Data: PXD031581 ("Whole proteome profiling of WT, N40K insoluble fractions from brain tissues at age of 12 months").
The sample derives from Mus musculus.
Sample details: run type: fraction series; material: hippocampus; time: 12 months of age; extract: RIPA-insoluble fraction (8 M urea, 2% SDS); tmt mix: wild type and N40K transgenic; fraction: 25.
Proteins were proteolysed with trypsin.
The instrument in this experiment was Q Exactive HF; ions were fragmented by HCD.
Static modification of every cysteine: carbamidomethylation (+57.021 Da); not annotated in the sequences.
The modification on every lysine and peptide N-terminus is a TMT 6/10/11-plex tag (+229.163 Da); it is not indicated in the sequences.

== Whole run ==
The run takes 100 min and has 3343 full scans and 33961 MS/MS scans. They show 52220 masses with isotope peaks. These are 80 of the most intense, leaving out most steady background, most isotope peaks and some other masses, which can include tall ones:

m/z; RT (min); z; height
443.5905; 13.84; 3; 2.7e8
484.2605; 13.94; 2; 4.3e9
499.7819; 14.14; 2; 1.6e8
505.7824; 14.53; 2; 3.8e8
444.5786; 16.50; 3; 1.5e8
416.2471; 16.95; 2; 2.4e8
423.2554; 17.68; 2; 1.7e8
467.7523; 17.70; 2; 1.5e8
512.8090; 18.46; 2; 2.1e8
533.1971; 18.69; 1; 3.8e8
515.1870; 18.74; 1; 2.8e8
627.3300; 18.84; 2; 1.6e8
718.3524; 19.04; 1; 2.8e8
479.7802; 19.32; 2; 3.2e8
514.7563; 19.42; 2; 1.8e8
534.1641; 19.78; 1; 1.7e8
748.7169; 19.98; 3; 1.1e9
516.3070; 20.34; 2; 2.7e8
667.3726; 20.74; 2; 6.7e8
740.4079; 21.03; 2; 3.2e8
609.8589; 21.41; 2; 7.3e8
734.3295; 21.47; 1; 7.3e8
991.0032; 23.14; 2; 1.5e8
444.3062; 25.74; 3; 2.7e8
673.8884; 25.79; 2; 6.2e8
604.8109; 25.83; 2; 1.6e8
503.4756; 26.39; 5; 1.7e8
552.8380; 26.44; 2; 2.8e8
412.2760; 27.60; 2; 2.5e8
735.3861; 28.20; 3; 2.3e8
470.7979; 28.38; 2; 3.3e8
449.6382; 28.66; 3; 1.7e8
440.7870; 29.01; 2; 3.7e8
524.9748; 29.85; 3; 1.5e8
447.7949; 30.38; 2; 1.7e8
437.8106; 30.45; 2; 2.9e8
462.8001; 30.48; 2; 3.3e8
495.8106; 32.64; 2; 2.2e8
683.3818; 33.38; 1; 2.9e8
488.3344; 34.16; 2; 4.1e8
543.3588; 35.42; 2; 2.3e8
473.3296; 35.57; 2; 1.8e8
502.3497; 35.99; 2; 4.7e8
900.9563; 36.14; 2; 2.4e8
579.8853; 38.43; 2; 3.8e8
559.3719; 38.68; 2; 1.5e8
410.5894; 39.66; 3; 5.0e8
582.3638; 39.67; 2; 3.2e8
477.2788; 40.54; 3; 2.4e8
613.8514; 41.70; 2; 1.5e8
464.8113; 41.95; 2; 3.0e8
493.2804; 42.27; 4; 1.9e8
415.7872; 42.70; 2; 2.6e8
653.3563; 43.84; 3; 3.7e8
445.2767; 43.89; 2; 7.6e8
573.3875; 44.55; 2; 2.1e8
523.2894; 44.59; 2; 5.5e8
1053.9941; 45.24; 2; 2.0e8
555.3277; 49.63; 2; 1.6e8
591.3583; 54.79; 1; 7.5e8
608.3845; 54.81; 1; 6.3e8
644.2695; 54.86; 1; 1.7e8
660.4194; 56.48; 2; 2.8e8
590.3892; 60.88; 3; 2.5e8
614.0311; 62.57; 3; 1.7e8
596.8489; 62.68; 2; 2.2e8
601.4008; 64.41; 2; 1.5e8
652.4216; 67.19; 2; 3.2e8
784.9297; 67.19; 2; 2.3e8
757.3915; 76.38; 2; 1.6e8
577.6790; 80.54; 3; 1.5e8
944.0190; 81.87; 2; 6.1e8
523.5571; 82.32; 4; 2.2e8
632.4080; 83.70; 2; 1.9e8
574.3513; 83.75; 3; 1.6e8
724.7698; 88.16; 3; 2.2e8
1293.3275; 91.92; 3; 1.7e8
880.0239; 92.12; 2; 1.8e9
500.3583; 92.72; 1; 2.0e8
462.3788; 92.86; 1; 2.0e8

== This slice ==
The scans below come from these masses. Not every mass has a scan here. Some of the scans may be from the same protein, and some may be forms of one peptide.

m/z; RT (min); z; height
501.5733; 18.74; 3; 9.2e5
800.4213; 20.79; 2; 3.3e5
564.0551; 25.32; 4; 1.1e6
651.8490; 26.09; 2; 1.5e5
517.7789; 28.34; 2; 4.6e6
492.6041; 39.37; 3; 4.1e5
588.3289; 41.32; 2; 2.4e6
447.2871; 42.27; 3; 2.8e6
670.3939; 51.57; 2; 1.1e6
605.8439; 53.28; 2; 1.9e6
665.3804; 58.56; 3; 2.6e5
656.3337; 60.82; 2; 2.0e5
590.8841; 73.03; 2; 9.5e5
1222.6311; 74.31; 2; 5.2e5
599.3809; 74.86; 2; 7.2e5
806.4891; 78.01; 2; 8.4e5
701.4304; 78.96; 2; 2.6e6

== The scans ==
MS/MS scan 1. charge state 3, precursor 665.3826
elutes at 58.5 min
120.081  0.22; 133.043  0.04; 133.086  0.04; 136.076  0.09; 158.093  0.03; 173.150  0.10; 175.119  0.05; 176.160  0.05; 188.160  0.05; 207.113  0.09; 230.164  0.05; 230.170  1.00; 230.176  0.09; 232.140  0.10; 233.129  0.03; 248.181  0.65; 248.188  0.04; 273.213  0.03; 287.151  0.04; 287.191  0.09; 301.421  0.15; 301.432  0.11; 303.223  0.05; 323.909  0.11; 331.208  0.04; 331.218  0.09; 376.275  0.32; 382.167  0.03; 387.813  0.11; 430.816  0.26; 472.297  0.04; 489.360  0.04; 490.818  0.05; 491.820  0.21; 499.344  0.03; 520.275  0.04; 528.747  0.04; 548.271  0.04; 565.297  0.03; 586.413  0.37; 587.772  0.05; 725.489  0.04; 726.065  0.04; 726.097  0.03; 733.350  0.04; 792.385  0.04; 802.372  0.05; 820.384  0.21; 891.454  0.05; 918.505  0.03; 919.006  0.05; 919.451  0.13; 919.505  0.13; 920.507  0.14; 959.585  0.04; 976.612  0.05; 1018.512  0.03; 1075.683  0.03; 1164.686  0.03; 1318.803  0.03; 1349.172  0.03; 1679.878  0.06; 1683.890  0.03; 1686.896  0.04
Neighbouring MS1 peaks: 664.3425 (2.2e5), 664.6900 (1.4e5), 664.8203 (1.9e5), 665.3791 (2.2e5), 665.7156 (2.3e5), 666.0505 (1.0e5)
Identified fragments: 376.275: y1 +K | 489.360: y2 +L | 586.413: y3 +P | 976.612: y6 +SFR | 1075.683: y7 +V | 1318.803: y10 +GSV | 331.218: b1 +T | 548.271: b3 +GC | 733.350: b5 +QG | 820.384: b6 +S | 919.451: b7 +V | 1018.512: b8 +V | 725.489: y4-NH3 | 959.585: y6-NH3 | 802.372: b6-H2O | 303.223: a1 | 520.275: a3 | 792.385: a6 | 891.454: a7 | 120.081: imm(F) | 133.043: imm(C(cam)) | 230.170: intact tag
ID: TGCQGSVVSFRPLK (secure, 99%)

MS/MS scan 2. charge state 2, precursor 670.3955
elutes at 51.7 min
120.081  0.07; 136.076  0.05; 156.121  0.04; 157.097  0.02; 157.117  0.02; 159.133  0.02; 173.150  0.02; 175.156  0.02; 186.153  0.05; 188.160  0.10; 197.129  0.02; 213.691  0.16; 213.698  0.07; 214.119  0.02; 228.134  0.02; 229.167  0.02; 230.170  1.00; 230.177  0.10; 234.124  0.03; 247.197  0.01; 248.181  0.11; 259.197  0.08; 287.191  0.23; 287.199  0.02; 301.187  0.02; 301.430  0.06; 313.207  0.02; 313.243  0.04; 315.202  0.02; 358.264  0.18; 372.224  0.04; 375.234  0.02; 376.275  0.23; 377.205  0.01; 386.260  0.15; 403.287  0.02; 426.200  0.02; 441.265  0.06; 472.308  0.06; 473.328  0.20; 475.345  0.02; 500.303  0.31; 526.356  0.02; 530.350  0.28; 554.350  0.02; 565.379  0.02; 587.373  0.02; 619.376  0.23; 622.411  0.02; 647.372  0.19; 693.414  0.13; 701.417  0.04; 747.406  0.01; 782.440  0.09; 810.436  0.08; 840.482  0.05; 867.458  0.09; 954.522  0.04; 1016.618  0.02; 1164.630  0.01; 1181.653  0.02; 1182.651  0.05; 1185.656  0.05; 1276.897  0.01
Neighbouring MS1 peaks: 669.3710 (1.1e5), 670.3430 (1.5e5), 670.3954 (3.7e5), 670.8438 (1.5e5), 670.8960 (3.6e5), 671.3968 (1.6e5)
Identified fragments: 376.275: y1 +K | 473.328: y2 +P | 530.350: y3 +G | 693.414: y4 +Y | 840.482: y5 +F | 954.522: y6 +N | 287.191: b1 +G | 386.260: b2 +V | 500.303: b3 +N | 647.372: b4 +F | 810.436: b5 +Y | 867.458: b6 +G | 259.197: a1 | 358.264: a2 | 472.308: a3 | 619.376: a4 | 782.440: a5 | 214.119: internal-VN | 120.081: imm(F) | 136.076: imm(Y) | 230.170: intact tag
ID: GVNFYGPK (secure, 99%)

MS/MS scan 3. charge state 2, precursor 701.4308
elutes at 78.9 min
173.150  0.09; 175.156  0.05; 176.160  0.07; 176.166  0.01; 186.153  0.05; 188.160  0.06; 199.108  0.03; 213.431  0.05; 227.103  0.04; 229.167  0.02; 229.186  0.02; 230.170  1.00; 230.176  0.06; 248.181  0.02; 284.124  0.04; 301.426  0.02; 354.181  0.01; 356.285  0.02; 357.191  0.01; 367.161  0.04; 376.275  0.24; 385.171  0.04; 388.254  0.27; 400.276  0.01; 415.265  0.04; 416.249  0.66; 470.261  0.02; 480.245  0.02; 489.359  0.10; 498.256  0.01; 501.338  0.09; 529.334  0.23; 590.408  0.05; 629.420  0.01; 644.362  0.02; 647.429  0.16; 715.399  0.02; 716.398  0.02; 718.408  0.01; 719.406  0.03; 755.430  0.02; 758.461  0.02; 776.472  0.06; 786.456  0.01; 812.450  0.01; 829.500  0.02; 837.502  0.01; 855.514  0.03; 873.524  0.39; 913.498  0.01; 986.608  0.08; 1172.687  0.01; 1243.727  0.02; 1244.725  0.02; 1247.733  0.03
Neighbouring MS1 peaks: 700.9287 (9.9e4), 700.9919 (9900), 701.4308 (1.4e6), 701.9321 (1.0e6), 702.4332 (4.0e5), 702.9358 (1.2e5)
Identified fragments: 376.275: y1 +K | 489.359: y2 +L | 590.408: y3 +T | 647.429: y4 +G | 776.472: y5 +E | 873.524: y6 +P | 986.608: y7 +L | 416.249: b1 +W | 529.334: b2 +L | 755.430: b4 +PE | 812.450: b5 +G | 913.498: b6 +T | 629.420: y4-H2O | 758.461: y5-H2O | 855.514: y6-H2O | 388.254: a1 | 501.338: a2 | 199.108: internal-PE-CO | 227.103: internal-PE | 284.124: internal-PEG | 385.171: internal-PEGT | 498.256: internal-PEGTL | 230.170: intact tag
ID: WLPEGTLK (secure, 99%)

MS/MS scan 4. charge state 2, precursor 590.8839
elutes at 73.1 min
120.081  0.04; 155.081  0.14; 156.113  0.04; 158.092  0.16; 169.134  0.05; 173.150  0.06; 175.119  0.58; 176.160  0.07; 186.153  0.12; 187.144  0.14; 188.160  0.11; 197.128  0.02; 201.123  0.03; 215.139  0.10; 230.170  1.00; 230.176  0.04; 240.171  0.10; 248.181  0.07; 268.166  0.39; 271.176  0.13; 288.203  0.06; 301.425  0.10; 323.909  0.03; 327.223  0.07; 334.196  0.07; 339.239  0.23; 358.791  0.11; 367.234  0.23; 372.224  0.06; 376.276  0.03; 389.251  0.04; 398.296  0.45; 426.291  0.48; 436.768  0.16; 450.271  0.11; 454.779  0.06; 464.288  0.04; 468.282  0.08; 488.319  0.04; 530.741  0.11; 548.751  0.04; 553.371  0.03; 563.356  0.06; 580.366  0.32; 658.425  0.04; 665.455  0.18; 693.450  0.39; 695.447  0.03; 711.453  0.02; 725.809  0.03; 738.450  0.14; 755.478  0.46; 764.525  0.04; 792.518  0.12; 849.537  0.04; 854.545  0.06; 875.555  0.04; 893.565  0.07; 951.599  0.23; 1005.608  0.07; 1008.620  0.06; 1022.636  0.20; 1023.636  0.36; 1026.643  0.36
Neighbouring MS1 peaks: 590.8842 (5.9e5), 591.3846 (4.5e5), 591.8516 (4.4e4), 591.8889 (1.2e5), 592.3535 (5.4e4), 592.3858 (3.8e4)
Identified fragments: 175.119: y1 +R | 288.203: y2 +L | 389.251: y3 +T | 488.319: y4 +V | 658.425: y6 +GL | 755.478: y7 +P | 854.545: y8 +V | 327.223: b1 +P | 426.291: b2 +V | 580.366: b4 +PG | 693.450: b5 +L | 792.518: b6 +V | 893.565: b7 +T | 158.092: y1-NH3 | 271.176: y2-NH3 | 372.224: y3-NH3 | 738.450: y7-NH3 | 875.555: b7-H2O | 398.296: a2 | 665.455: a5 | 764.525: a6 | 268.166: internal-PGL | 367.234: internal-VPGL | 468.282: internal-PGLVT | 230.170: intact tag
ID: PVPGLVTLR (secure, 99%)

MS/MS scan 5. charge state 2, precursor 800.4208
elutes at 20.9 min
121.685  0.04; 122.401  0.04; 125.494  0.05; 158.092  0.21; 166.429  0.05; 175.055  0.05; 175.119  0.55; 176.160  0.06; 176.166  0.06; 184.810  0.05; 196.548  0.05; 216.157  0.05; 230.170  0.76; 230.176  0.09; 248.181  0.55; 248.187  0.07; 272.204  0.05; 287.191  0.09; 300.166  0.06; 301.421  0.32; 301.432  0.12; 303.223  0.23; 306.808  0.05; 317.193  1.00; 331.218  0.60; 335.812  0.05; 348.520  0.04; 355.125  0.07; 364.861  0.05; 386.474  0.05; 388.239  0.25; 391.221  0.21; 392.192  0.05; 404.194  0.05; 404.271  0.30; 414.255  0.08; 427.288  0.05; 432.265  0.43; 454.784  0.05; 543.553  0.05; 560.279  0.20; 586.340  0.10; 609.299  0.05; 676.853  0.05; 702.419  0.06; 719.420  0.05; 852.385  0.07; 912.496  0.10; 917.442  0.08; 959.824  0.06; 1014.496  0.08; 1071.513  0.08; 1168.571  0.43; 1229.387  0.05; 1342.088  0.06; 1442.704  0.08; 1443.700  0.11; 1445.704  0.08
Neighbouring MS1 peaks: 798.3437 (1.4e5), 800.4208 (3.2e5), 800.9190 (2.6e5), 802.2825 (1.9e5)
Identified fragments: 175.119: y1 +R | 317.193: y3 +AA | 560.279: y6 +AGD | 917.442: y10 | 1014.496: y11 +P | 1071.513: y12 +G | 1168.571: y13 +P | 331.218: b1 +T | 432.265: b2 +T | 586.340: b4 +PG | 912.496: b8 | 158.092: y1-NH3 | 300.166: y3-NH3 | 414.255: b2-H2O | 303.223: a1 | 404.271: a2 | 230.170: intact tag
ID: TTPGPGTAQAGDAAR (secure, 99%)

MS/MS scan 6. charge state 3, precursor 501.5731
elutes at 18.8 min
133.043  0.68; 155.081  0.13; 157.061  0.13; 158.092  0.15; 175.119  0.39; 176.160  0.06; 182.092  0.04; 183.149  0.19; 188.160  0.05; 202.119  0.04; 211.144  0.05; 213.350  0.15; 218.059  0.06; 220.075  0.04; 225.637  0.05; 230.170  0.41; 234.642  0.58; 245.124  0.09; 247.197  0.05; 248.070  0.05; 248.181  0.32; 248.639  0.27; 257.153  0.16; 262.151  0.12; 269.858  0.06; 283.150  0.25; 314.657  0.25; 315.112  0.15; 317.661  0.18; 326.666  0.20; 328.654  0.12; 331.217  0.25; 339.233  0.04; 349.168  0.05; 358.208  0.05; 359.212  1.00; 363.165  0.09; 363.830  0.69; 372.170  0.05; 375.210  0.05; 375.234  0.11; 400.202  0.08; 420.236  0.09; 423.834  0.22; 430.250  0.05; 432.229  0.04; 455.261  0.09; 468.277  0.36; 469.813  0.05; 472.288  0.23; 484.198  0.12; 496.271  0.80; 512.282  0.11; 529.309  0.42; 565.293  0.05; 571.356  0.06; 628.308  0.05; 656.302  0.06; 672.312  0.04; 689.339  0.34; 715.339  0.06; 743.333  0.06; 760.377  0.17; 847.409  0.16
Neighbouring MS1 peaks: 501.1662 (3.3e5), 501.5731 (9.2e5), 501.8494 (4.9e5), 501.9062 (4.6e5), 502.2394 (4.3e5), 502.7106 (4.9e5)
Identified fragments: 175.119: y1 +R | 262.151: y2 +S | 375.234: y3 +L | 472.288: y4 +P | 529.309: y5 +G | 689.339: y6 +C | 760.377: y7 +A | 847.409: y8 +S | 359.212: b1 +E | 496.271: b2 +H | 248.639: b2²⁺ | 656.302: b3 +C | 328.654: b3²⁺ | 743.333: b4 +S | 372.170: b4²⁺ | 158.092: y1-NH3 | 245.124: y2-NH3 | 358.208: y3-NH3 | 455.261: y4-NH3 | 512.282: y5-NH3 | 672.312: y6-NH3 | 363.165: b4-H2O²⁺ | 331.217: a1 | 468.277: a2 | 628.308: a3 | 715.339: a4 | 155.081: internal-GP | 183.149: internal-PL-CO | 211.144: internal-PL | 218.059: internal-CG | 220.075: internal-CS-CO | 248.070: internal-CS | 315.112: internal-CGP | 133.043: imm(C(cam)) | 230.170: intact tag
ID: EHCSACGPLSR (secure, 99%)

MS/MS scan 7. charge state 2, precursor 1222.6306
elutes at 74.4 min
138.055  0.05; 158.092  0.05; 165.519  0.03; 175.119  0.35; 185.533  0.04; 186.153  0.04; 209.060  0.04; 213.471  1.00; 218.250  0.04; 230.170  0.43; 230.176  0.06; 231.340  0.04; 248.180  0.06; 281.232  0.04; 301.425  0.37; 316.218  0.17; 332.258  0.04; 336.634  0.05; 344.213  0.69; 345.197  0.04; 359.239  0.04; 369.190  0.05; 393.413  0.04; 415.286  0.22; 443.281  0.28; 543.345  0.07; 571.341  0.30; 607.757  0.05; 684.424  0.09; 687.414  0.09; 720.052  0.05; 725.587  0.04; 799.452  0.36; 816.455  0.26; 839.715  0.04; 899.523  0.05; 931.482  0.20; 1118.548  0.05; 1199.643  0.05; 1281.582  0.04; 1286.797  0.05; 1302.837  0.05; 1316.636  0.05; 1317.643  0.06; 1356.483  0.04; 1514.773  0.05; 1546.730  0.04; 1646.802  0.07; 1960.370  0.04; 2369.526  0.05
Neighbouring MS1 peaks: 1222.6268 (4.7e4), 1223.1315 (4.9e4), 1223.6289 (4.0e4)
Identified fragments: 175.119: y1 +R | 359.239: y3 +IA | 687.414: y7 | 816.455: y8 +E | 931.482: y9 +D | 1316.636: y13 | 1546.730: y15 +TE | 344.213: b1 +N | 443.281: b2 +V | 571.341: b3 +Q | 684.424: b4 +L | 799.452: b5 +D | 1199.643: b9 | 158.092: y1-NH3 | 316.218: a1 | 415.286: a2 | 543.345: a3 | 230.170: intact tag | 1317.643: y13 isotope
ID: NVQLDVTEAQADDEGGTLIAR (secure, 99%)

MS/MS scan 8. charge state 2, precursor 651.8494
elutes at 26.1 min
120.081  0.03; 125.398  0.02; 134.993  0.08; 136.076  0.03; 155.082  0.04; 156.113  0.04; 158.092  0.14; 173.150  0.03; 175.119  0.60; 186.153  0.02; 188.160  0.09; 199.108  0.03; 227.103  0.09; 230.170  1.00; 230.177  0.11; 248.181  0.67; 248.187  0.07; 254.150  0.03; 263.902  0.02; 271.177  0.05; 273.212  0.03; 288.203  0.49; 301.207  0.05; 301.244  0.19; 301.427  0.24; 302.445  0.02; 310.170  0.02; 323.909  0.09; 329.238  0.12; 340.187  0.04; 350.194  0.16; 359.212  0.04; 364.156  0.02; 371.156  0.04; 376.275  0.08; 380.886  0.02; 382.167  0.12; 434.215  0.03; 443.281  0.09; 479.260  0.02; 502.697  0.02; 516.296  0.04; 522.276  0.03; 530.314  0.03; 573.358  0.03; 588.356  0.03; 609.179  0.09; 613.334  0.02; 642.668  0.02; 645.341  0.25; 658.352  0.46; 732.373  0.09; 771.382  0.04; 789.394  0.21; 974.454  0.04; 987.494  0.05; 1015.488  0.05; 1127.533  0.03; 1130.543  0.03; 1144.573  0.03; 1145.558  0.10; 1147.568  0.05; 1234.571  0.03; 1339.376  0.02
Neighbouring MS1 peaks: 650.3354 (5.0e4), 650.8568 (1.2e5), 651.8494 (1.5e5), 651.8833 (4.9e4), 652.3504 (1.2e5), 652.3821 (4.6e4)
Identified fragments: 175.119: y1 +R | 288.203: y2 +L | 658.352: y6 | 974.454: y9 +NSD | 329.238: b1 +V | 443.281: b2 +N | 530.314: b3 +S | 645.341: b4 +D | 732.373: b5 +S | 789.394: b6 +G | 1015.488: b8 +PE | 158.092: y1-NH3 | 271.177: y2-NH3 | 771.382: b6-H2O | 301.244: a1 | 987.494: a8 | 155.082: internal-GP | 199.108: internal-PE-CO | 227.103: internal-PE | 340.187: internal-PEL | 371.156: internal-SGPE | 230.170: intact tag
ID: VNSDSGPELR (secure, 99%)

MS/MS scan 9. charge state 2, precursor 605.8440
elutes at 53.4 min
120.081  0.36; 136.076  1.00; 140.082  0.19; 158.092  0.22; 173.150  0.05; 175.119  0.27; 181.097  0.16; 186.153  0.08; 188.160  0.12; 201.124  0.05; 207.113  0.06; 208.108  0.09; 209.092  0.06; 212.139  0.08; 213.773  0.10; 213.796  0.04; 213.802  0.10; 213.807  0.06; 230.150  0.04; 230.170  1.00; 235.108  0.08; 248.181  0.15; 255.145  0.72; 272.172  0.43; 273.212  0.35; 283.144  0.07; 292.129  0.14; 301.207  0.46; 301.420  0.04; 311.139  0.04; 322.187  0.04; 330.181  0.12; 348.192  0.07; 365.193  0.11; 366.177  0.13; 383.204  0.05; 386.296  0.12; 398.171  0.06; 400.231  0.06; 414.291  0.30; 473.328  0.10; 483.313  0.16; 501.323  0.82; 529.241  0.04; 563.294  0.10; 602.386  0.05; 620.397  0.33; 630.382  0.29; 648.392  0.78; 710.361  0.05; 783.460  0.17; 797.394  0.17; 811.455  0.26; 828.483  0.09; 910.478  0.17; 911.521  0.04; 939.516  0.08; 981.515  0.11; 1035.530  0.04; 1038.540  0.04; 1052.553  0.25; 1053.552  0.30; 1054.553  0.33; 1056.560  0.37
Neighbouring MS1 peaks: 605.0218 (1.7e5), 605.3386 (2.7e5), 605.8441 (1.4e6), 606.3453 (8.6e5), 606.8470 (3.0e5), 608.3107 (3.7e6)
Identified fragments: 175.119: y1 +R | 272.172: y2 +P | 400.231: y3 +Q | 563.294: y4 +Y | 710.361: y5 +F | 797.394: y6 +S | 910.478: y7 +L | 301.207: b1 +A | 414.291: b2 +L | 501.323: b3 +S | 648.392: b4 +F | 811.455: b5 +Y | 939.516: b6 +Q | 158.092: y1-NH3 | 255.145: y2-NH3 | 383.204: y3-NH3 | 483.313: b3-H2O | 630.382: b4-H2O | 273.212: a1 | 386.296: a2 | 473.328: a3 | 620.397: a4 | 783.460: a5 | 911.521: a6 | 201.124: internal-LS | 207.113: internal-SF-CO | 235.108: internal-SF | 283.144: internal-FY-CO | 292.129: internal-YQ | 311.139: internal-FY | 330.181: internal-LSF-H2O | 348.192: internal-LSF | 398.171: internal-SFY | 120.081: imm(F) | 136.076: imm(Y) | 230.170: intact tag
ID: ALSFYQPR (secure, 99%)

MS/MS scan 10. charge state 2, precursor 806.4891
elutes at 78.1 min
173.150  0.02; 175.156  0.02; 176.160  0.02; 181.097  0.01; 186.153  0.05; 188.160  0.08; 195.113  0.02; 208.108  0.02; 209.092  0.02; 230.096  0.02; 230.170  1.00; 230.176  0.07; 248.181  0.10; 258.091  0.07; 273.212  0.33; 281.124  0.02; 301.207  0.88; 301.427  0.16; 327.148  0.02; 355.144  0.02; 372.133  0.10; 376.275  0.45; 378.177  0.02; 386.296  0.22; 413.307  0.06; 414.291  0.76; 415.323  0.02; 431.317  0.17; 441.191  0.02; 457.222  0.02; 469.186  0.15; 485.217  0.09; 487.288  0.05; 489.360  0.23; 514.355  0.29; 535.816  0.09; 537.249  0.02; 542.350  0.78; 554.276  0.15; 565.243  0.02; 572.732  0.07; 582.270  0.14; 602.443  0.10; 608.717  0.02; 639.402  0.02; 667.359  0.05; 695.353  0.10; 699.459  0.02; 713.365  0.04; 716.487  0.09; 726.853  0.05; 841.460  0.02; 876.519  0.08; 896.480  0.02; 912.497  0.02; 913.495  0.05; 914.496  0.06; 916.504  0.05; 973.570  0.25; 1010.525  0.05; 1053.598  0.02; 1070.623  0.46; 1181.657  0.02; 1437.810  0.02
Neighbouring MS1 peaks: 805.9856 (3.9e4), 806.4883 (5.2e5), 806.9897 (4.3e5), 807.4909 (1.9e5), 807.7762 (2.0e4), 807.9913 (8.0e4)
Identified fragments: 376.275: y1 +K | 489.360: y2 +L | 602.443: y3 +L | 716.487: y4 +N | 876.519: y5 +C | 973.570: y6 +P | 487.288: y6²⁺ | 1070.623: y7 +P | 535.816: y7²⁺ | 301.207: b1 +A | 414.291: b2 +L | 542.350: b3 +Q | 639.402: b4 +P | 896.480: b6 +PC | 1010.525: b7 +N | 699.459: y4-NH3 | 1053.598: y7-NH3 | 1181.657: y8-NH3 | 273.212: a1 | 386.296: a2 | 514.355: a3 | 195.113: internal-PP | 230.096: internal-PC-CO | 258.091: internal-PC | 355.144: internal-PPC | 372.133: internal-PCN | 469.186: internal-PPCN | 485.217: internal-PCNL | 582.270: internal-PPCNL | 695.353: internal-PPCNLL | 230.170: intact tag
ID: ALQPPCNLLK (secure, 99%)

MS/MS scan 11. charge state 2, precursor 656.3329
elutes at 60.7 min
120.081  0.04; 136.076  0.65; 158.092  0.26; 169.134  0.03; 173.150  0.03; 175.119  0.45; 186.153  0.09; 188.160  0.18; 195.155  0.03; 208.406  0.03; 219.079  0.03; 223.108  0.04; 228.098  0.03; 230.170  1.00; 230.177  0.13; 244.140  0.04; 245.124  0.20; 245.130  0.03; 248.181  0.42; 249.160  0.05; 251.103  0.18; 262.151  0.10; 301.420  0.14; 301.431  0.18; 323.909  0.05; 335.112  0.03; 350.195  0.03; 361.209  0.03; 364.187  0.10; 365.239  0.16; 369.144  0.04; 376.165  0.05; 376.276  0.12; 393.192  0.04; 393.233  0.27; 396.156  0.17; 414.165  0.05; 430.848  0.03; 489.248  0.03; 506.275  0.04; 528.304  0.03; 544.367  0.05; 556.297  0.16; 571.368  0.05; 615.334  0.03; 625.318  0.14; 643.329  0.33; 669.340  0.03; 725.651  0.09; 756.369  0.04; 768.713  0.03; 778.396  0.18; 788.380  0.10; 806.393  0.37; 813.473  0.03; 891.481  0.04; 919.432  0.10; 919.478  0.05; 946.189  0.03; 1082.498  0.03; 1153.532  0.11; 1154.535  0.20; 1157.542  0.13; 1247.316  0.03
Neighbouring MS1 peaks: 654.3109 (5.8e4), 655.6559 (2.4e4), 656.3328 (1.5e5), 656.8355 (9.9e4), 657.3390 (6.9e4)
Identified fragments: 175.119: y1 +R | 262.151: y2 +S | 393.192: y3 +M | 506.275: y4 +L | 669.340: y5 +Y | 756.369: y6 +S | 919.432: y7 +Y | 393.233: b1 +Y | 556.297: b2 +Y | 643.329: b3 +S | 806.393: b4 +Y | 919.478: b5 +L | 158.092: y1-NH3 | 244.140: y2-H2O | 245.124: y2-NH3 | 376.165: y3-NH3 | 489.248: y4-NH3 | 245.130: y4-NH3²⁺ | 625.318: b3-H2O | 788.380: b4-H2O | 365.239: a1 | 528.304: a2 | 615.334: a3 | 778.396: a4 | 891.481: a5 | 219.079: internal-MS | 223.108: internal-YS-CO | 251.103: internal-YS | 364.187: internal-SYL | 396.156: internal-YSY-H2O | 414.165: internal-YSY | 136.076: imm(Y) | 230.170: intact tag
ID: YYSYLMSR (secure, 99%)

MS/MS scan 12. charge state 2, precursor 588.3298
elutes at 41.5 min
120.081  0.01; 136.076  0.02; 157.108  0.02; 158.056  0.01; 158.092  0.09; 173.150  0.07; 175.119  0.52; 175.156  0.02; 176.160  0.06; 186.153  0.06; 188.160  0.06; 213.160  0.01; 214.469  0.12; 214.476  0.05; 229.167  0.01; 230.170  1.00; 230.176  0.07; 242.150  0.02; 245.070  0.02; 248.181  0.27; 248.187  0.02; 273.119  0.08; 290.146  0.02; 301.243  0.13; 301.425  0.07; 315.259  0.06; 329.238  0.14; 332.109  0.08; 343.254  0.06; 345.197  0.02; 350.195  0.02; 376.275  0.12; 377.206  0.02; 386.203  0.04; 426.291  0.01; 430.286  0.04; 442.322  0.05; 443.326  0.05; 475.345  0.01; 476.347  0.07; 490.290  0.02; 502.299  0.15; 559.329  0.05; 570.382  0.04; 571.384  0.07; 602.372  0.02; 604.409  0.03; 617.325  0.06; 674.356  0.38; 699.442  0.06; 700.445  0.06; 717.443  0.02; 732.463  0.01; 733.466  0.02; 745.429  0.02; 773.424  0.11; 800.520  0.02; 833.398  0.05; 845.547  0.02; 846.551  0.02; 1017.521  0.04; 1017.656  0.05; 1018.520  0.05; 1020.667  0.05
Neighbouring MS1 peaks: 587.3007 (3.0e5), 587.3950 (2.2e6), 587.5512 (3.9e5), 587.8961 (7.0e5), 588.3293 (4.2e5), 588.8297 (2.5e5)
Identified fragments: 175.119: y1 +R | 290.146: y2 +D | 502.299: y4 +VI | 617.325: y5 +N(+0.98) | 833.398: y7 +SE | 343.254: b1 +L | 430.286: b2 +S | 559.329: b3 +E | 674.356: b4 +N(+0.98) | 773.424: b5 +V | 157.108: y1-H2O | 158.092: y1-NH3 | 273.119: y2-NH3 | 386.203: y3-NH3 | 315.259: a1 | 745.429: a5 | 332.109: internal-SEN(+0.98) | 230.170: intact tag
ID: LSEN(+0.98)VIDR (secure, 99%)

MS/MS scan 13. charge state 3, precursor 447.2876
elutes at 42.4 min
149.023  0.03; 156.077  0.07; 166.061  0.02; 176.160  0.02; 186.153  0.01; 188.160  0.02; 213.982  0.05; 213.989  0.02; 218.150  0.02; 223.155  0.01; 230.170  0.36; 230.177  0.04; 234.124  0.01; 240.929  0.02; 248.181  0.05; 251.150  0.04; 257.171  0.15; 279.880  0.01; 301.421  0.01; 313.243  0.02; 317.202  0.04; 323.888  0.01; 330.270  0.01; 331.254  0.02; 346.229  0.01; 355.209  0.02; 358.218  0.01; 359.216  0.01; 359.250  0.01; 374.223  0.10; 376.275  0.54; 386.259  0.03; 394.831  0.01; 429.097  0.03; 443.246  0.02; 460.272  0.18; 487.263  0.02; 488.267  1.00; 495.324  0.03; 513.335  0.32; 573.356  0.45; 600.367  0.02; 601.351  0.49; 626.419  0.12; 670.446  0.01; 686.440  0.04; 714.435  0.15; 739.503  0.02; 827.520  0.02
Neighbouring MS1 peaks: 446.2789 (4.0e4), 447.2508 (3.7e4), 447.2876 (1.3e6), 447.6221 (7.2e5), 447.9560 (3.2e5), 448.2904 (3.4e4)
Identified fragments: 376.275: y1 +K | 513.335: y2 +H | 257.171: y2²⁺ | 626.419: y3 +L | 739.503: y4 +L | 317.202: b1 +S | 374.223: b2 +G | 488.267: b3 +N | 601.351: b4 +I | 714.435: b5 +L | 827.520: b6 +L | 359.250: y1-NH3 | 495.324: y2-H2O | 346.229: a2 | 460.272: a3 | 573.356: a4 | 686.440: a5 | 223.155: internal-LH-CO | 251.150: internal-LH | 230.170: intact tag
ID: SGNILLHK (secure, 99%)

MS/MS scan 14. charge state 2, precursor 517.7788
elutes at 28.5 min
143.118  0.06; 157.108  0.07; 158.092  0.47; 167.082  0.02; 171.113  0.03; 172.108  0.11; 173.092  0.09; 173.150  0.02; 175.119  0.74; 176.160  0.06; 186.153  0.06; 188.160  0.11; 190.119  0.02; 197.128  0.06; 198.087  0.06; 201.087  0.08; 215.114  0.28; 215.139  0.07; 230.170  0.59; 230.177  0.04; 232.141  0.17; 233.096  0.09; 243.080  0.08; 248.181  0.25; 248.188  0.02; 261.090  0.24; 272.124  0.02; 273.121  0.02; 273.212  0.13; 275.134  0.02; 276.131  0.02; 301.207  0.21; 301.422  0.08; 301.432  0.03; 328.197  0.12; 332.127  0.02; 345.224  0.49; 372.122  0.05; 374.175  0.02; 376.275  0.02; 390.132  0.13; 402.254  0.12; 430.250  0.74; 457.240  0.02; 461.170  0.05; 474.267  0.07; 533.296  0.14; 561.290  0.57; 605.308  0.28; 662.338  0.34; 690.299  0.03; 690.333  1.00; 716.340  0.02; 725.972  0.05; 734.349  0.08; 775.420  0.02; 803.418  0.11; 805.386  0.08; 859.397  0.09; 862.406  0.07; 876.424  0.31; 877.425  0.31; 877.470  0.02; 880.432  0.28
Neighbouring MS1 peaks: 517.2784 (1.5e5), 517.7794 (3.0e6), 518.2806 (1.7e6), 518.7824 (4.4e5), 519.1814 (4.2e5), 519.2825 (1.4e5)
Identified fragments: 175.119: y1 +R | 232.141: y2 +G | 345.224: y3 +I | 474.267: y4 +E | 605.308: y5 +M | 734.349: y6 +E | 301.207: b1 +A | 430.250: b2 +E | 561.290: b3 +M | 690.333: b4 +E | 803.418: b5 +I | 157.108: y1-H2O | 158.092: y1-NH3 | 215.114: y2-NH3 | 328.197: y3-NH3 | 457.240: y4-NH3 | 716.340: y6-H2O | 273.212: a1 | 402.254: a2 | 533.296: a3 | 662.338: a4 | 775.420: a5 | 143.118: internal-IG-CO | 171.113: internal-IG | 233.096: internal-EM-CO | 243.080: internal-EM-H2O | 261.090: internal-EM | 372.122: internal-EME-H2O | 374.175: internal-MEI | 390.132: internal-EME | 230.170: intact tag
ID: AEMEIGR (probable, 85%); or AEMELGR (outside chance, 15%)

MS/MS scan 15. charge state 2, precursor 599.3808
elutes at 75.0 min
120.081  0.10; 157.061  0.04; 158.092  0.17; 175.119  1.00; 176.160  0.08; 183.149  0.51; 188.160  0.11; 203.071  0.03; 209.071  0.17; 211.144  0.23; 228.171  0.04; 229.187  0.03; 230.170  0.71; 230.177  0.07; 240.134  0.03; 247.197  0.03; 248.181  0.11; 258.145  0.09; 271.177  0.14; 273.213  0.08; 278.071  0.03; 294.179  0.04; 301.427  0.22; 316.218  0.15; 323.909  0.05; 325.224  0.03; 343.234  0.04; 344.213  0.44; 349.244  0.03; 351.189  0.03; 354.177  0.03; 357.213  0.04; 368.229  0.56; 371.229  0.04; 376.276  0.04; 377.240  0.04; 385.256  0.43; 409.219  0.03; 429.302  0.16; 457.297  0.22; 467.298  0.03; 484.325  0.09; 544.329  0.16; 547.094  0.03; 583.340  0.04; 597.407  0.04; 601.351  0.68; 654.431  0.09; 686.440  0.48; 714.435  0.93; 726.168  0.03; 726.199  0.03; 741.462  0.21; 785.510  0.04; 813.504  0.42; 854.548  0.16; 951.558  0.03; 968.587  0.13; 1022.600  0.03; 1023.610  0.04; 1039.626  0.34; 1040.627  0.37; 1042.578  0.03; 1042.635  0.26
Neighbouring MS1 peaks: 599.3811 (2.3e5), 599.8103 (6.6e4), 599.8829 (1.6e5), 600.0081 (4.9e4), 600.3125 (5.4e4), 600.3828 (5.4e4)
Identified fragments: 175.119: y1 +R | 385.256: y3 +PI | 484.325: y4 +V | 597.407: y5 +L | 654.431: y6 +G | 741.462: y7 +S | 854.548: y8 +L | 344.213: b1 +N | 457.297: b2 +L | 544.329: b3 +S | 601.351: b4 +G | 714.435: b5 +L | 813.504: b6 +V | 158.092: y1-NH3 | 271.177: y2-NH3 | 368.229: y3-NH3 | 467.298: y4-NH3 | 583.340: b4-H2O | 316.218: a1 | 429.302: a2 | 686.440: a5 | 785.510: a6 | 183.149: internal-PI-CO | 211.144: internal-PI | 240.134: internal-LSG-H2O | 258.145: internal-LSG | 357.213: internal-SGLV | 371.229: internal-LSGL | 230.170: intact tag
ID: NLSGLVPIR (secure, 99%)

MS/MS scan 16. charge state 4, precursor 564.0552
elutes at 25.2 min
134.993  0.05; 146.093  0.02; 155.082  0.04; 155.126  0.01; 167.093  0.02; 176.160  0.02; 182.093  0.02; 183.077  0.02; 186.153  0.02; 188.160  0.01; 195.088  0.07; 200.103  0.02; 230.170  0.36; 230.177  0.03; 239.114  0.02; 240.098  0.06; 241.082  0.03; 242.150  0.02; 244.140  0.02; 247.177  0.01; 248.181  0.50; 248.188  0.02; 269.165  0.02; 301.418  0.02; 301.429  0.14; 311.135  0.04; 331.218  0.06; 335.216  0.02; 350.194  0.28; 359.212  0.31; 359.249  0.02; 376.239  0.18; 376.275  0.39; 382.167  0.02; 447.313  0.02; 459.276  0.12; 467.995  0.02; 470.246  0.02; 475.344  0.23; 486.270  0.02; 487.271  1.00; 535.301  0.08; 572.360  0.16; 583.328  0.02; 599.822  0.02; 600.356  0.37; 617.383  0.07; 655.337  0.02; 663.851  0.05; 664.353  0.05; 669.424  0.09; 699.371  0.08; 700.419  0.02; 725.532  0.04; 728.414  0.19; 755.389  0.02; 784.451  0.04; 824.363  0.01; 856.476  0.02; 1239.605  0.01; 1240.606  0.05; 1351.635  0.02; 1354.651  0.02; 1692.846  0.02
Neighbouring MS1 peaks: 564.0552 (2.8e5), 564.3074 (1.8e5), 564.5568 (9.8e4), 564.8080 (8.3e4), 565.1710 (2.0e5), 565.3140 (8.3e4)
Identified fragments: 376.275: y1 +K | 475.344: y2 +V | 669.424: y4 +GH | 335.216: y4²⁺ | 784.451: y5 +D | 535.301: y7²⁺ +ER | 599.822: y8²⁺ +E | 663.851: y9²⁺ +Q | 699.371: y10²⁺ +A | 359.212: b1 +E | 487.271: b2 +Q | 600.356: b3 +L | 728.414: b4 +Q | 856.476: b5 +Q | 359.249: y1-NH3 | 655.337: y9-NH3²⁺ | 470.246: b2-NH3 | 583.328: b3-NH3 | 331.218: a1 | 459.276: a2 | 572.360: a3 | 700.419: a4 | 167.093: internal-GH-CO | 195.088: internal-GH | 200.103: internal-QA | 242.150: internal-QL | 230.170: intact tag | 664.353: y9²⁺ isotope
ID: EQLQQAQEERDGHVK (secure, 99%)

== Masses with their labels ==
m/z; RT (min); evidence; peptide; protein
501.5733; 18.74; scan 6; EHCSACGPLSR; -
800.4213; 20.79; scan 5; TTPGPGTAQAGDAAR; Syngr3
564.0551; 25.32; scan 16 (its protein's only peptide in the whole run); EQLQQAQEERDGHVK; Gripap1 (rests on one peptide)
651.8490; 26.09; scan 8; VNSDSGPELR; Syngr3
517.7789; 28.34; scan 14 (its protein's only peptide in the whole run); AEMEIGR; Gpm6b (or a close relative) (rests on one peptide)
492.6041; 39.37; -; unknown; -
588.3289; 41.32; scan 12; LSEN(+0.98)VIDR; Chchd3
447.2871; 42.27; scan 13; SGNILLHK; Dhx30
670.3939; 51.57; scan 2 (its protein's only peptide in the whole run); GVNFYGPK; Dcaf8 (rests on one peptide)
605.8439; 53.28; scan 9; ALSFYQPR; Pzp
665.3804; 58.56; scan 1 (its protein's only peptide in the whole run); TGCQGSVVSFRPLK; Neu3 (rests on one peptide)
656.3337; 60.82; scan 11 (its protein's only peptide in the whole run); YYSYLMSR; Mipep (rests on one peptide)
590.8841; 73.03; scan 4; PVPGLVTLR; Pzp
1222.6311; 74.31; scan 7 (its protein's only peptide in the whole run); NVQLDVTEAQADDEGGTLIAR; Zfyve1 (rests on one peptide)
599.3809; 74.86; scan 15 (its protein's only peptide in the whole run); NLSGLVPIR; Inpp4a (or a close relative) (rests on one peptide)
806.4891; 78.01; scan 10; ALQPPCNLLK; Acsl6
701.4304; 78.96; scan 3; WLPEGTLK; Acsl6

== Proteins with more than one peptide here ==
- Scans 3 and 10: 2 peptides of Long-chain-fatty-acid--CoA ligase (Acsl6, Q8R1X1). These scans cover residues 75-84 and 569-576 of its 722 residues.
- Scans 4 and 9: 2 peptides of Pregnancy zone protein (Pzp, Q61838). These scans cover residues 257-265 and 1206-1213 of its 1495 residues.
- Scans 5 and 8: 2 peptides of Synaptogyrin-3 (Syngr3, Q8R191). These scans cover residues 49-58 and 133-147 of its 229 residues.